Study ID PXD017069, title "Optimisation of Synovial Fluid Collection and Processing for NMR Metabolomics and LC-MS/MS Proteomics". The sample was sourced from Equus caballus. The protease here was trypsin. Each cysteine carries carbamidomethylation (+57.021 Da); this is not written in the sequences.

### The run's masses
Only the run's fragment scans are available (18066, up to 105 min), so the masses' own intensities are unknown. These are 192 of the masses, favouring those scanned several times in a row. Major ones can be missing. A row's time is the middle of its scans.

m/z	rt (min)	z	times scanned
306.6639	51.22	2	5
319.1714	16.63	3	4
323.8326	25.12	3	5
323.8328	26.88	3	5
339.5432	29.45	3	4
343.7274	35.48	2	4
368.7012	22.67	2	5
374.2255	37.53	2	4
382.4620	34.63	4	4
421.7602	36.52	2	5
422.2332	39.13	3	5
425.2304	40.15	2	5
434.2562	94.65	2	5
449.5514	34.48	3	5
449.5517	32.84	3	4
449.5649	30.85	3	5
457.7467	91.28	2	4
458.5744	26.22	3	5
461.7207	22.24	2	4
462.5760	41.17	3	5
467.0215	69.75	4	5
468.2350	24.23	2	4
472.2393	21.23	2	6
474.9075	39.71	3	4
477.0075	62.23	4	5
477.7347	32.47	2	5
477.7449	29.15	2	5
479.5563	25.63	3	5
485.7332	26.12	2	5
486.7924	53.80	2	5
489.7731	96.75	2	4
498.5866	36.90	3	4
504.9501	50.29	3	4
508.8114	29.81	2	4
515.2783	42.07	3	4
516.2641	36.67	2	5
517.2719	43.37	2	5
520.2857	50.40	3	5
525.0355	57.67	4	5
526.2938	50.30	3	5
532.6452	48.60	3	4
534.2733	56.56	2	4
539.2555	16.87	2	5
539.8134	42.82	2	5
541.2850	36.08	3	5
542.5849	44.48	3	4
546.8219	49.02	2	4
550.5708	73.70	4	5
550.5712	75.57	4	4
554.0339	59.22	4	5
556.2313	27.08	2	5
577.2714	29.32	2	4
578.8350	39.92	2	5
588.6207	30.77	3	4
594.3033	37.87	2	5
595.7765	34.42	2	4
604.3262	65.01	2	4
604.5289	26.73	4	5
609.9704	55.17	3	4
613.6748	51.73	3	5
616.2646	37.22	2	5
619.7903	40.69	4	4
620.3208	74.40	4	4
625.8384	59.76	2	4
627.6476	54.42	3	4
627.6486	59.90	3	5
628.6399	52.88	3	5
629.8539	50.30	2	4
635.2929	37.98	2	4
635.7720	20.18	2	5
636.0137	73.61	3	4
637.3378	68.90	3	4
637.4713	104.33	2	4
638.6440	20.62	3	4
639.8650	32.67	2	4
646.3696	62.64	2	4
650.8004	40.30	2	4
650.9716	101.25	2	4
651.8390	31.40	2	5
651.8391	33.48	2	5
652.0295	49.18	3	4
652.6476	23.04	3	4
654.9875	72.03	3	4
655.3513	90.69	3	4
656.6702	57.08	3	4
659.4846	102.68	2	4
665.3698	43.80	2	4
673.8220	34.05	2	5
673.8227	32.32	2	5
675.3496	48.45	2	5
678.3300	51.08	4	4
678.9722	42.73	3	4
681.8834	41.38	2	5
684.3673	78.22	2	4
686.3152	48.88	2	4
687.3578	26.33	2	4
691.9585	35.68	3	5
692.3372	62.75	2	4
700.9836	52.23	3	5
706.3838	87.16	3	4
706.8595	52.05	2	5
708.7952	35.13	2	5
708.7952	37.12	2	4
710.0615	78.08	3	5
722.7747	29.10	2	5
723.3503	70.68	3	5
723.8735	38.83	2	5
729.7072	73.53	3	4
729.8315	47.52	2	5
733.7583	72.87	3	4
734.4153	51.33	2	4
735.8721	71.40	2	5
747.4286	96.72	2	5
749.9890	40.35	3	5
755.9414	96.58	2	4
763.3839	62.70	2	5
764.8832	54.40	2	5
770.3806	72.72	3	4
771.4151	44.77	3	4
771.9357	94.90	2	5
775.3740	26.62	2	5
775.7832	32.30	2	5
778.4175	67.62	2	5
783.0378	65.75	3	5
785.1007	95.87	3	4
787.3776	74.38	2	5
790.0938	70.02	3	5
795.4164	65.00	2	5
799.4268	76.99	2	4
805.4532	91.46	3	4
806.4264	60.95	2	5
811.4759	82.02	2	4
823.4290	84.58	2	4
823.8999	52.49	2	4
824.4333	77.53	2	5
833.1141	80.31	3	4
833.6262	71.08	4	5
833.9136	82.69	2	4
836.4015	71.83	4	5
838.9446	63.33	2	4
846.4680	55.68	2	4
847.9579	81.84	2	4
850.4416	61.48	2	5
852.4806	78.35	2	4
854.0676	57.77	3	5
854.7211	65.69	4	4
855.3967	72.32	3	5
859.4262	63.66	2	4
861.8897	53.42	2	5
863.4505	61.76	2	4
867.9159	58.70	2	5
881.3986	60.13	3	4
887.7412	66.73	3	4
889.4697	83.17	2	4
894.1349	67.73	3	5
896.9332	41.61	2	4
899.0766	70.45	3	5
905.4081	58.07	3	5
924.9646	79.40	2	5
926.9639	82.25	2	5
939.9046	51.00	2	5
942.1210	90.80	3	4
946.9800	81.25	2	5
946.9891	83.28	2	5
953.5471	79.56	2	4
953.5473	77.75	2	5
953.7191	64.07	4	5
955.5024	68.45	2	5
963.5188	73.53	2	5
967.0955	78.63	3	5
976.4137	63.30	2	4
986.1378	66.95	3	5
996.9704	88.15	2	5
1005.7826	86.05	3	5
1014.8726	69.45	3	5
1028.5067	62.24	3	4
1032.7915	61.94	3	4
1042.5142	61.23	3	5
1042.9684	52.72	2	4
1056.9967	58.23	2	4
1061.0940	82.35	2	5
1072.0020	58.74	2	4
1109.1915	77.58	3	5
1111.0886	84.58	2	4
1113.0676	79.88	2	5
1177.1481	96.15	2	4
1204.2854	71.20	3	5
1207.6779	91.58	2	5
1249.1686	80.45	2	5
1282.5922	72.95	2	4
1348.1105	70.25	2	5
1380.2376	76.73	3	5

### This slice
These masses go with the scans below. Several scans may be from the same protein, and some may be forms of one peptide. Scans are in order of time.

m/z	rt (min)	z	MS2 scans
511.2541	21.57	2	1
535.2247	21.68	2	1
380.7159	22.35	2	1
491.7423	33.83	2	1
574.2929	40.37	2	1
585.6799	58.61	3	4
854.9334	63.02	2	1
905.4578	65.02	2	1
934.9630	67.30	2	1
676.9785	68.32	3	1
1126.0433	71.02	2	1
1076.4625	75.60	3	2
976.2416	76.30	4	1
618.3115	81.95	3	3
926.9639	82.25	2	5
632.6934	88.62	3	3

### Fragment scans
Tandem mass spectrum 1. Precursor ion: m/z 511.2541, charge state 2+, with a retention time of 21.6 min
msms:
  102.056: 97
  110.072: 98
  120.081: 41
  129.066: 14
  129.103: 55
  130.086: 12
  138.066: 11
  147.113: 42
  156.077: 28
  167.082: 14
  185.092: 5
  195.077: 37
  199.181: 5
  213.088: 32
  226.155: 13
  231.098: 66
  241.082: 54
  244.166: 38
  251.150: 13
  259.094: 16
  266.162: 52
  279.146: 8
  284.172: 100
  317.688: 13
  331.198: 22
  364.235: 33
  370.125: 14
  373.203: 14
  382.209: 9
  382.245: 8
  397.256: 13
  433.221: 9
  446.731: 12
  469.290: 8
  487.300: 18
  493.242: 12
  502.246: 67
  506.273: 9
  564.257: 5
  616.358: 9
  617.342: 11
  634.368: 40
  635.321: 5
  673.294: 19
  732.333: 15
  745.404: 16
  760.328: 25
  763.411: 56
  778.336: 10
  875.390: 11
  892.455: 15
Marked peaks:
147.113 → y1 +K
244.166 → y2 +P
331.198 → y3 +S
487.300 → y4 +R
634.368 → y5 +F
317.688 → y5 2+
763.411 → y6 +E
382.209 → y6 2+
892.455 → y7 +E
446.731 → y7 2+
259.094 → b2 +EE
778.336 → b6
875.390 → b7 +P
129.103 → y1-H2O
130.086 → y1-NH3
226.155 → y2-H2O
469.290 → y4-H2O
616.358 → y5-H2O
617.342 → y5-NH3
745.404 → y6-H2O
373.203 → y6-H2O 2+
241.082 → b2-H2O
370.125 → b3-H2O
673.294 → b5-H2O
760.328 → b6-H2O
102.056 → a1
231.098 → a2
502.246 → p-H2O 2+
167.082 → SP-H2O internal
185.092 → SP internal
433.221 → EFR internal
120.081 → imm. F
Top candidate: EEEFRSPK
ID confidence: very strong, 99%

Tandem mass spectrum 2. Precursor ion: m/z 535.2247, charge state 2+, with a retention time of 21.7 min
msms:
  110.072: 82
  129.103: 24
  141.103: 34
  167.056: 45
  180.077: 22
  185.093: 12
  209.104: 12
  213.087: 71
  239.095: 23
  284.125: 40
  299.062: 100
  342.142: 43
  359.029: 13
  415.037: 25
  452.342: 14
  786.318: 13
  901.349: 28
Marked peaks:
342.142 → y3 +HAD
786.318 → y8
901.349 → y9 +D
284.125 → b3 +APD
141.103 → a2
110.072 → imm. H
Top candidate: APDAGGCVHAD
ID confidence: moderate, 80%

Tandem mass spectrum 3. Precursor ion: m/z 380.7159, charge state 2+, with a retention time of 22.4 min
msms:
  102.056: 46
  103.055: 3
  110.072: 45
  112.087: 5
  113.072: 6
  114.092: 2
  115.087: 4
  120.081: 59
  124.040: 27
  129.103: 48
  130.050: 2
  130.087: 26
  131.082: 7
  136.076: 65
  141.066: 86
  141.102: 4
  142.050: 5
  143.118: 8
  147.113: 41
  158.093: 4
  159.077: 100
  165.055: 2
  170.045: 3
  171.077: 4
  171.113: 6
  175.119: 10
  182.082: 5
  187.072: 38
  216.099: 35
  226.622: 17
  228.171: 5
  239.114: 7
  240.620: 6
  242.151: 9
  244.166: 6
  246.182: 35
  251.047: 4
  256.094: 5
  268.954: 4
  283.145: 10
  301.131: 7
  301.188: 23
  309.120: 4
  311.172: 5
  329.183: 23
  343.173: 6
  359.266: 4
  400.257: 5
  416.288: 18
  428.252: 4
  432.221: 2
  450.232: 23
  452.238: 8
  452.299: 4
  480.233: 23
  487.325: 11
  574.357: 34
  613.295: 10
Marked peaks:
147.113 → y1 +K
246.182 → y2 +V
359.266 → y3 +L
416.288 → y4 +G
487.325 → y5 +A
244.166 → y5 2+
574.357 → y6 +S
187.072 → b2 +GE
129.103 → y1-H2O
130.087 → y1-NH3
228.171 → y2-H2O
256.094 → b3-H2O
159.077 → a2
216.099 → SAG internal
242.151 → AGL internal
329.183 → SAGL internal
102.056 → imm. E
Top candidate: GESAGLVK
ID confidence: very strong, 99%

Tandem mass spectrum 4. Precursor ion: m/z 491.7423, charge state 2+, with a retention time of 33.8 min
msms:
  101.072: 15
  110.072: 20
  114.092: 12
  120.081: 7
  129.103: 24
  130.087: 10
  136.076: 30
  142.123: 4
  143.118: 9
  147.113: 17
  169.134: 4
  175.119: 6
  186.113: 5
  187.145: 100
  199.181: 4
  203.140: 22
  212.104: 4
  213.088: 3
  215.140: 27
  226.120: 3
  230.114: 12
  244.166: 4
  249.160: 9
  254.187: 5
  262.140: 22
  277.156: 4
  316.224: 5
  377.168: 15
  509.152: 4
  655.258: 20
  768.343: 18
Marked peaks: no assignments
Top candidate: no peptide assigned

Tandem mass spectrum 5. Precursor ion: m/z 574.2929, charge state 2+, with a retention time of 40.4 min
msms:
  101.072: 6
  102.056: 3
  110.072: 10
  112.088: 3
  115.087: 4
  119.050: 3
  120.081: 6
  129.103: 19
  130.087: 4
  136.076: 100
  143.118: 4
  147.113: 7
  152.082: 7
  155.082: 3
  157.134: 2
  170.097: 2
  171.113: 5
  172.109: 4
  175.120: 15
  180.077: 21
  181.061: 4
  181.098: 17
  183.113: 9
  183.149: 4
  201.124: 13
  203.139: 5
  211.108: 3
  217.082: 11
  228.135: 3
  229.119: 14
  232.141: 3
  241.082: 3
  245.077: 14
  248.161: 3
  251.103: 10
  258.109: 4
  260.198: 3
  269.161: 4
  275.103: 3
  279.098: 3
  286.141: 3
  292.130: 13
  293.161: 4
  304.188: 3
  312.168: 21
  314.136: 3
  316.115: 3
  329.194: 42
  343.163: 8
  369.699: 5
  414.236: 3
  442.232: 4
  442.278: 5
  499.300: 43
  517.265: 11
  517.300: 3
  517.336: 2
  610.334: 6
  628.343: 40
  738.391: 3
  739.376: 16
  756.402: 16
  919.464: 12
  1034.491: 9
Marked peaks:
175.120 → y1 +R
232.141 → y2 +G
329.194 → y3 +P
442.278 → y4 +L
499.300 → y5 +G
628.343 → y6 +E
756.402 → y7 +Q
919.464 → y8 +Y
1034.491 → y9 +D
229.119 → b2 +LD
312.168 → y3-NH3
610.334 → y6-H2O
738.391 → y7-H2O
739.376 → y7-NH3
369.699 → y7-H2O 2+
211.108 → b2-H2O
201.124 → a2
143.118 → GL-CO internal
155.082 → PG internal
171.113 → GL internal
251.103 → DY-CO internal
258.109 → QE internal
279.098 → DY internal
292.130 → YQ internal
101.072 → imm. Q
102.056 → imm. E
112.088 → imm. R-NH3
136.076 → imm. Y
Top candidate: LDYQEGLPGR
ID confidence: very strong, 99%

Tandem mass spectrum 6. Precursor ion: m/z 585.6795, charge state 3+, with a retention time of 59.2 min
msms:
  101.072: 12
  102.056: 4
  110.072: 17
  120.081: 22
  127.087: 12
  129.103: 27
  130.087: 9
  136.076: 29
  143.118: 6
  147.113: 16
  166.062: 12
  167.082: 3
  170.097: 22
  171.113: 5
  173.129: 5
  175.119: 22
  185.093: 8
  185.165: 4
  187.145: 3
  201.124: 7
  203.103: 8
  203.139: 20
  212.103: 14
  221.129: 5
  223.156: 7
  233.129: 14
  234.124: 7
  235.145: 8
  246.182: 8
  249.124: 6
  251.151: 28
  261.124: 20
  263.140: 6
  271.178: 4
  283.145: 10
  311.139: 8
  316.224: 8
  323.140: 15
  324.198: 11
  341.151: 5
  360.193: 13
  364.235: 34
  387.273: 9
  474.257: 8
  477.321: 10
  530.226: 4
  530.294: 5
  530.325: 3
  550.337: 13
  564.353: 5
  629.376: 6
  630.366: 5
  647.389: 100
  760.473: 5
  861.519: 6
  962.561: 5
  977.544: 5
Marked peaks:
175.119 → y1 +R
387.273 → y3 +VL
550.337 → y4 +Y
647.389 → y5 +P
324.198 → y5 2+
760.473 → y6 +I
861.519 → y7 +T
962.561 → y8 +T
251.151 → b2 +IH
364.235 → b3 +L
477.321 → b4 +I
564.353 → b5 +S
271.178 → y2-NH3
630.366 → y5-NH3
977.544 → b9-H2O
223.156 → a2
173.129 → IS-CO internal
185.093 → TT-H2O internal
201.124 → IS internal
203.103 → TT internal
233.129 → PY-CO internal
235.145 → YV-CO internal
261.124 → PY internal
263.140 → YV internal
360.193 → PYV internal
101.072 → imm. Q
110.072 → imm. H
136.076 → imm. Y
Top candidate: IHLISTQTTIPYVLR
ID confidence: very strong, 99%

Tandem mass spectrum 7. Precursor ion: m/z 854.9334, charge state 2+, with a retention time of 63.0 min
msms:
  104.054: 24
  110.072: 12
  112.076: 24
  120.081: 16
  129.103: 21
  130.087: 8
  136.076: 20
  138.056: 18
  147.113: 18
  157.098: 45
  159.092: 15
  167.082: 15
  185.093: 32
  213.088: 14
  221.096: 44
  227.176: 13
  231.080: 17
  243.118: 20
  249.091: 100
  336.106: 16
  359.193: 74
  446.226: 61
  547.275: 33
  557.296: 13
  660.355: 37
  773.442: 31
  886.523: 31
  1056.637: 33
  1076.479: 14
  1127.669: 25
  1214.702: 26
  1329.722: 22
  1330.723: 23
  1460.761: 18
Marked peaks:
147.113 → y1 +K
359.193 → y3 +PD
446.226 → y4 +S
547.275 → y5 +T
660.355 → y6 +L
773.442 → y7 +L
886.523 → y8 +L
1056.637 → y10 +GL
1127.669 → y11 +A
1214.702 → y12 +S
1329.722 → y13 +D
1460.761 → y14 +M
249.091 → b2 +M[Oxidation]T
129.103 → y1-H2O
130.087 → y1-NH3
185.093 → b2-CH4SO
231.080 → b2-H2O
221.096 → a2
213.088 → PD internal
227.176 → LL internal
104.054 → imm. M
1330.723 → y13 isotope
Top candidate: M[Oxidation]TMDSAGLLLLTSPDK
ID confidence: very strong, 99%

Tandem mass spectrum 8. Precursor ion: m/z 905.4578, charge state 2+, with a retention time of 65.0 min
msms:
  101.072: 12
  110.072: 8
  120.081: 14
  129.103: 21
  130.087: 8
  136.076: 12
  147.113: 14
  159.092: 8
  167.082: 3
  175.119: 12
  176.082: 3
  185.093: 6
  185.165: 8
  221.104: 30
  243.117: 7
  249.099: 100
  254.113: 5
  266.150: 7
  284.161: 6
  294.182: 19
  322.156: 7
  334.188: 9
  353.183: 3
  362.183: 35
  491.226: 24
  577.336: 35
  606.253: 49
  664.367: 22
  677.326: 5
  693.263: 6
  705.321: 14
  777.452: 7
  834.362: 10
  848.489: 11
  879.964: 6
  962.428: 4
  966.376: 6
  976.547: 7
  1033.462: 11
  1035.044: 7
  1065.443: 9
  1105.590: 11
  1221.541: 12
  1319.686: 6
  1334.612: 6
Marked peaks:
147.113 → y1 +K
294.182 → y2 +F
577.336 → y5 +PSV
664.367 → y6 +S
777.452 → y7 +L
848.489 → y8 +A
976.547 → y9 +Q
1105.590 → y10 +E
1319.686 → y12 +DV
249.099 → b2 +[Gln->pyro-Glu]-QH
362.183 → b3 +L
491.226 → b4 +E
606.253 → b5 +D
705.321 → b6 +V
834.362 → b7 +E
962.428 → b8 +Q
1033.462 → b9 +A
129.103 → y1-H2O
130.087 → y1-NH3
221.104 → a2
334.188 → a3
677.326 → a6
167.082 → SP-H2O internal
185.093 → SP internal
266.150 → PSV-H2O internal
284.161 → PSV internal
101.072 → imm. Q
110.072 → imm. H
120.081 → imm. F
Top candidate: [Gln->pyro-Glu]-QHLEDVEQALSPSVFK
ID confidence: very strong, 99%
Another precursor seems to contribute: WYQIGVVSWGEGCDR, 2+, precursor 906.42. Ions: y1 175.119, y6 693.263, y8 966.376, y9 1065.443, y11 1221.541, y12 1334.612

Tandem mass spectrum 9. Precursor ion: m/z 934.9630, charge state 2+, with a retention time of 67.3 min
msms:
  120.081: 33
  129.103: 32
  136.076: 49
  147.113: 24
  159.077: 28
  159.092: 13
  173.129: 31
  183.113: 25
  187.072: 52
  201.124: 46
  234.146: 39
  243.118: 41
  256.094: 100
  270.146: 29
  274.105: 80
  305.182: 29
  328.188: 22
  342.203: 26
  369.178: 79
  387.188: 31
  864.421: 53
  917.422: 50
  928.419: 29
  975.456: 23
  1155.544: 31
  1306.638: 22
Marked peaks:
147.113 → y1 +K
234.146 → y2 +S
305.182 → y3 +A
928.419 → y8
1155.544 → y10 +VQ
187.072 → b2 +DA
274.105 → b3 +S
387.188 → b4 +L
129.103 → y1-H2O
864.421 → y8-CH4SO
256.094 → b3-H2O
369.178 → b4-H2O
159.077 → a2
173.129 → SL-CO internal
183.113 → SL-H2O internal
201.124 → SL internal
328.188 → LDV internal
342.203 → LLD internal
136.076 → imm. Y
Top candidate: DASLLDVVQGYM[Oxidation]QQASK
ID confidence: very strong, 99%

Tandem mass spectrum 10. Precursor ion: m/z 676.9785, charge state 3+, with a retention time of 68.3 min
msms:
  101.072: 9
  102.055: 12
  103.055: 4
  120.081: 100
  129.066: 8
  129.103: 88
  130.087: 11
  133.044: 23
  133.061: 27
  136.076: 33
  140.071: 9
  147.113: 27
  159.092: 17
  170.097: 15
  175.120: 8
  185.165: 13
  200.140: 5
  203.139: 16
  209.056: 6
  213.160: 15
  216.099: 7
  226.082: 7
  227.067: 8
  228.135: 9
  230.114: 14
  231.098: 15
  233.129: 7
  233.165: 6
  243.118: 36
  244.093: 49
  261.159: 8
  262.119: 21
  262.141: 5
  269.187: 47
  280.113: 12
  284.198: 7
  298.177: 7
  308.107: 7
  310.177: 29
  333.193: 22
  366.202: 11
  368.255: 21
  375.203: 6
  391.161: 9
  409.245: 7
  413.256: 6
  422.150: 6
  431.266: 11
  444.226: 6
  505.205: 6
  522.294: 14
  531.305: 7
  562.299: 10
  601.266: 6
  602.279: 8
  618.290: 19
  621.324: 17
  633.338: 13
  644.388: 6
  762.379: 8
Marked peaks:
147.113 → y1 +K
333.193 → y2 +W
562.299 → y4 +TQ
633.338 → y5 +A
762.379 → y6 +E
244.093 → b2 +DQ
391.161 → b3 +F
505.205 → b4 +N
618.290 → b5 +L
129.103 → y1-H2O
130.087 → y1-NH3
444.226 → y3-NH3
226.082 → b2-H2O
227.067 → b2-NH3
601.266 → b5-NH3
216.099 → a2
375.203 → FNL internal
422.150 → CFN internal
101.072 → imm. Q
102.055 → imm. E
120.081 → imm. F
133.044 → imm. C(cam)
159.092 → imm. W
Top candidate: DQFNLVCFNEEATQWK
ID confidence: very strong, 99%

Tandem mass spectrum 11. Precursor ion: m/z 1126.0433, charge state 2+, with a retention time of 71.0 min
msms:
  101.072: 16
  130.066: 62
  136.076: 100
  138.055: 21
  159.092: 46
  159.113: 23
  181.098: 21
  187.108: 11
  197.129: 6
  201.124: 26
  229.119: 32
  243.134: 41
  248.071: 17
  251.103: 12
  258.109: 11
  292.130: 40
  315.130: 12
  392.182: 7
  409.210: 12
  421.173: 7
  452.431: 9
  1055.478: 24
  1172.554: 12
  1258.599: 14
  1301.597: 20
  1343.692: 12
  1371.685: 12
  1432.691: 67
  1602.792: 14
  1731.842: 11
Relative to scan 5, the neutral mass is about 1103.50 Da heavier. The peaks in common include that scan's b2. Shifted by that mass: that scan's y3 to 1432.691 (y12 here), y5 to 1602.792 (y14 here), y6 to 1731.842 (y15 here).
Marked peaks:
1432.691 → y12
1602.792 → y14 +GL
1731.842 → y15 +E
229.119 → b2 +LD
392.182 → b3 +Y
1258.599 → b11
1371.685 → b12 +I
243.134 → y2-H2O
201.124 → a2
1343.692 → a12
159.113 → SV-CO internal
187.108 → SV internal
248.071 → SC internal
258.109 → QE internal
292.130 → YQ internal
315.130 → QEG internal
421.173 → YQE internal
101.072 → imm. Q
136.076 → imm. Y
159.092 → imm. W
Top candidate: LDYQEGLPGREISCWSVEL
ID confidence: strong, 90%

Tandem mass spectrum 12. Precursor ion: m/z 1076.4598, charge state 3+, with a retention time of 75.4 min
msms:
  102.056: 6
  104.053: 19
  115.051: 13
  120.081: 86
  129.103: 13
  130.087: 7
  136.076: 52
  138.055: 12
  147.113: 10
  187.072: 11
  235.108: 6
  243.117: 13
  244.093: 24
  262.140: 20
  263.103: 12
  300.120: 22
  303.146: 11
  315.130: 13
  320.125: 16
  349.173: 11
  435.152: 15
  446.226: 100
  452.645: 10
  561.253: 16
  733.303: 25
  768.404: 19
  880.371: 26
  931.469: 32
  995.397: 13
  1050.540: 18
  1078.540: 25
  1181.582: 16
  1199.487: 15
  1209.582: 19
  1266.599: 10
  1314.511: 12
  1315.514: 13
Marked peaks:
147.113 → y1 +K
262.140 → y2 +D
349.173 → y3 +S
446.226 → y4 +P
561.253 → y5 +D
733.303 → y7 +GD
880.371 → y8 +F
995.397 → y9 +D
1199.487 → y11 +GF
1314.511 → y12 +D
768.404 → b6
931.469 → b7 +Y
1078.540 → b8 +F
1209.582 → b9 +M
1266.599 → b10 +G
129.103 → y1-H2O
130.087 → y1-NH3
303.146 → b2-NH3
1050.540 → a8
1181.582 → a9
115.051 → GG internal
187.072 → GE internal
235.108 → YA internal
244.093 → GGE internal
263.103 → FD internal
300.120 → DPS internal
315.130 → GGEA internal
320.125 → FDG internal
435.152 → DGFD internal
102.056 → imm. E
104.053 → imm. M
120.081 → imm. F
136.076 → imm. Y
1315.514 → y12 isotope
Top candidate: YRLTYAYFMGGEAGDAFDGFDFGDDPSDK
ID confidence: very strong, 99%

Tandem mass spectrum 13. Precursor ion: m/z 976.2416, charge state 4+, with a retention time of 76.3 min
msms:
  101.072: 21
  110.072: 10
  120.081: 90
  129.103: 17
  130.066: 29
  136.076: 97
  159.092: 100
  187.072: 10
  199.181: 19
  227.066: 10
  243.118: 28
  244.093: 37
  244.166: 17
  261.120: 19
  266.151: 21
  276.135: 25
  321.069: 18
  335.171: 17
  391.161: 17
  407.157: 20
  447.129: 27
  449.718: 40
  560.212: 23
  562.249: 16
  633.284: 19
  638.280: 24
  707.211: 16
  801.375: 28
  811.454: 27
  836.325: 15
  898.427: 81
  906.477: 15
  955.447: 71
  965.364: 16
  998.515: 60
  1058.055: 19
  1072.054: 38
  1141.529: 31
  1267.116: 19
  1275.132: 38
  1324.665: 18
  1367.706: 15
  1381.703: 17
Marked peaks:
562.249 → y5
633.284 → y6 +A
801.375 → y8 +PA
898.427 → y9 +P
449.718 → y9 2+
955.447 → y10 +G
1141.529 → y11 +W
998.515 → b19 2+
1072.054 → b20 2+ +F
1275.132 → b23 2+ +YQD
1324.665 → b24 2+ +V
129.103 → y1-H2O
199.181 → a2
187.072 → AD internal
244.093 → QD internal
266.151 → PPA internal
276.135 → QF internal
407.157 → YQD internal
101.072 → imm. Q
110.072 → imm. H
120.081 → imm. F
136.076 → imm. Y
159.092 → imm. W
Top candidate: LLLQDTDRFSSHVGGALGQFYQDVLWGPPAAADDNK
ID confidence: strong, 90%

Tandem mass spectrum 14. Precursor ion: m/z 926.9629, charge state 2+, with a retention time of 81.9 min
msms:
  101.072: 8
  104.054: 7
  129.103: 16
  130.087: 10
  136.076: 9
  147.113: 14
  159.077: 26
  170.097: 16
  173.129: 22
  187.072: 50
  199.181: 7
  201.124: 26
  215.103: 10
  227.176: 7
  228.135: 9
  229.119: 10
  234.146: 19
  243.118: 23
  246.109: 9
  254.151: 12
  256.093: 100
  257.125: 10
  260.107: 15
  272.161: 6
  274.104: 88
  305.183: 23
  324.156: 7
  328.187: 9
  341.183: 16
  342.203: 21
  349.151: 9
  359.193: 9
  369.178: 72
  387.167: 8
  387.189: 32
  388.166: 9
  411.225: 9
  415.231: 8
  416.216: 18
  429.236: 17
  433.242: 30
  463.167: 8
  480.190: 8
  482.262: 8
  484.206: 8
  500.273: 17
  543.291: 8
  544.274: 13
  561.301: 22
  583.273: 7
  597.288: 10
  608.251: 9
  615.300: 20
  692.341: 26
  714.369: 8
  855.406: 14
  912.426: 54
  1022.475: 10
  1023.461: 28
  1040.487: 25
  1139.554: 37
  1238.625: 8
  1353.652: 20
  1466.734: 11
Compared with scan 9, the neutral mass is about 16.00 Da lighter. Shared peaks include scan 9's b2, b3, b4, y1, y2 and y3. Moved by the same mass: scan 9's y8 to 912.426, y10 to 1139.554.
Marked peaks:
147.113 → y1 +K
234.146 → y2 +S
305.183 → y3 +A
433.242 → y4 +Q
561.301 → y5 +Q
692.341 → y6 +M
855.406 → y7 +Y
912.426 → y8 +G
1040.487 → y9 +Q
1139.554 → y10 +V
1238.625 → y11 +V
1353.652 → y12 +D
1466.734 → y13 +L
187.072 → b2 +DA
274.104 → b3 +S
387.189 → b4 +L
500.273 → b5 +L
615.300 → b6 +D
714.369 → b7 +V
129.103 → y1-H2O
130.087 → y1-NH3
415.231 → y4-H2O
416.216 → y4-NH3
543.291 → y5-H2O
544.274 → y5-NH3
1022.475 → y9-H2O
1023.461 → y9-NH3
256.093 → b3-H2O
369.178 → b4-H2O
482.262 → b5-H2O
597.288 → b6-H2O
159.077 → a2
246.109 → a3
359.193 → a4
173.129 → SL-CO internal
199.181 → LL-CO internal
201.124 → SL internal
215.103 → DV internal
227.176 → LL internal
228.135 → VQ internal
229.119 → LD internal
254.151 → ASL-H2O internal
257.125 → QQ internal
260.107 → MQ internal
272.161 → ASL internal
328.187 → LDV internal
342.203 → LLD internal
349.151 → QGY internal
388.166 → MQQ internal
429.236 → SLLD internal
480.190 → QGYM internal
101.072 → imm. Q
104.054 → imm. M
136.076 → imm. Y
Top candidate: DASLLDVVQGYMQQASK
ID confidence: very strong, 99%

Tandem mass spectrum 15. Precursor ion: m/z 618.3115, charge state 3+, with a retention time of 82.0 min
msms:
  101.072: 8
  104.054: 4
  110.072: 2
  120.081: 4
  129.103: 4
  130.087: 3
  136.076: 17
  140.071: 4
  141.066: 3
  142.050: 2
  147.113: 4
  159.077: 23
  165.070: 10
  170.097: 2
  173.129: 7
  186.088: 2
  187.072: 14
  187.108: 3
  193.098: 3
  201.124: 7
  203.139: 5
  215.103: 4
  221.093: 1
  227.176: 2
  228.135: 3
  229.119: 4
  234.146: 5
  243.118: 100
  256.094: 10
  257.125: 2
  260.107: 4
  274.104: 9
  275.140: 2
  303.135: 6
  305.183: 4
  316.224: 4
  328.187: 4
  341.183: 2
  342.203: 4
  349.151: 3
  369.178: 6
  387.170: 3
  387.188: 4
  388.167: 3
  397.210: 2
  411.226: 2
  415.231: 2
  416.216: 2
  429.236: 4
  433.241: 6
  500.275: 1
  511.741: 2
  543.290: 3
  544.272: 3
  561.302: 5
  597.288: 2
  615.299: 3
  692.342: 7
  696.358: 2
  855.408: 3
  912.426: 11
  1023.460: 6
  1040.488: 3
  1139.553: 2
Same neutral mass as scan 14, at another charge and at about the same time. Shared peaks include scan 14's y3, y4, y5, y6, y7, y8, y9 and y10.
Marked peaks:
147.113 → y1 +K
234.146 → y2 +S
305.183 → y3 +A
433.241 → y4 +Q
561.302 → y5 +Q
692.342 → y6 +M
855.408 → y7 +Y
912.426 → y8 +G
1040.488 → y9 +Q
1139.553 → y10 +V
187.072 → b2 +DA
274.104 → b3 +S
387.188 → b4 +L
500.275 → b5 +L
615.299 → b6 +D
129.103 → y1-H2O
130.087 → y1-NH3
415.231 → y4-H2O
416.216 → y4-NH3
543.290 → y5-H2O
544.272 → y5-NH3
1023.460 → y9-NH3
511.741 → y9-H2O 2+
256.094 → b3-H2O
369.178 → b4-H2O
597.288 → b6-H2O
696.358 → b7-H2O
159.077 → a2
173.129 → SL-CO internal
186.088 → QG internal
187.108 → DV-CO internal
193.098 → GY-CO internal
201.124 → SL internal
215.103 → DV internal
221.093 → GY internal
227.176 → LL internal
228.135 → VQ internal
229.119 → LD internal
257.125 → QQ internal
260.107 → MQ internal
328.187 → LDV internal
342.203 → LLD internal
349.151 → QGY internal
388.167 → MQQ internal
429.236 → SLLD internal
101.072 → imm. Q
104.054 → imm. M
136.076 → imm. Y
Top candidate: DASLLDVVQGYMQQASK
ID confidence: very strong, 99%

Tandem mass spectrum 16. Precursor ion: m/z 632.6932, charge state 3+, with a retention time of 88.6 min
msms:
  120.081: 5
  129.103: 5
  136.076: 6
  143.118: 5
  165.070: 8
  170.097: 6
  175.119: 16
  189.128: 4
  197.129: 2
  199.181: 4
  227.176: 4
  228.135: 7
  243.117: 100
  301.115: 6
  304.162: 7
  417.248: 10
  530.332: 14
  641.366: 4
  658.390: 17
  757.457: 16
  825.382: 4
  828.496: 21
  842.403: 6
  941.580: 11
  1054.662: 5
Marked peaks:
175.119 → y1 +R
304.162 → y2 +E
417.248 → y3 +L
530.332 → y4 +L
658.390 → y5 +Q
757.457 → y6 +V
828.496 → y7 +A
941.580 → y8 +L
1054.662 → y9 +L
842.403 → b9
641.366 → y5-NH3
825.382 → b9-NH3
199.181 → LL-CO internal
227.176 → LL internal
228.135 → NI internal
301.115 → NDA internal
Top candidate: GGTNINDAVLLAVQLLER
ID confidence: very strong, 99%

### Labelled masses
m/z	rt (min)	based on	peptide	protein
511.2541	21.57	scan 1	EEEFRSPK	ITIH4
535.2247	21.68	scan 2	APDAGGCVHAD (uncertain)	FGB, if the peptide is right
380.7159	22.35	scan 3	GESAGLVK	ITIH4
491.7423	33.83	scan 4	unassigned	-
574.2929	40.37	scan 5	LDYQEGLPGR	ITIH4
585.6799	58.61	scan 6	IHLISTQTTIPYVLR	FGG
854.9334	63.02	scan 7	M[Oxidation]TMDSAGLLLLTSPDK	ITIH4
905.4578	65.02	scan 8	[Gln->pyro-Glu]-QHLEDVEQALSPSVFK	SERPING1
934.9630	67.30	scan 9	DASLLDVVQGYM[Oxidation]QQASK	APOC3
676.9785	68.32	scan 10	DQFNLVCFNEEATQWK	ITIH4
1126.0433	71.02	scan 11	LDYQEGLPGREISCWSVEL	ITIH4
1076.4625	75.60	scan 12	YRLTYAYFMGGEAGDAFDGFDFGDDPSDK	FGG
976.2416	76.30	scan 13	LLLQDTDRFSSHVGGALGQFYQDVLWGPPAAADDNK	ITIH4
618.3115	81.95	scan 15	DASLLDVVQGYMQQASK	APOC3
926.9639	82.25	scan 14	DASLLDVVQGYMQQASK	APOC3
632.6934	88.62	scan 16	GGTNINDAVLLAVQLLER	ITIH4

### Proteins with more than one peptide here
- Scans 1, 3, 5, 7, 10, 11, 13 and 16: 8 peptides of Inter-alpha-trypsin inhibitor heavy chain 4 (ITIH4, A0A3Q2H3F6). These scans cover residues 188-195, 384-399, 424-441, 606-613, 881-896, 913-948 and 966-984 of its 984 residues.
- Scans 6 and 12: 2 peptides of Fibrinogen gamma chain (FGG, F6W2Y1). These scans cover residues 266-280 and 307-335 of its 444 residues.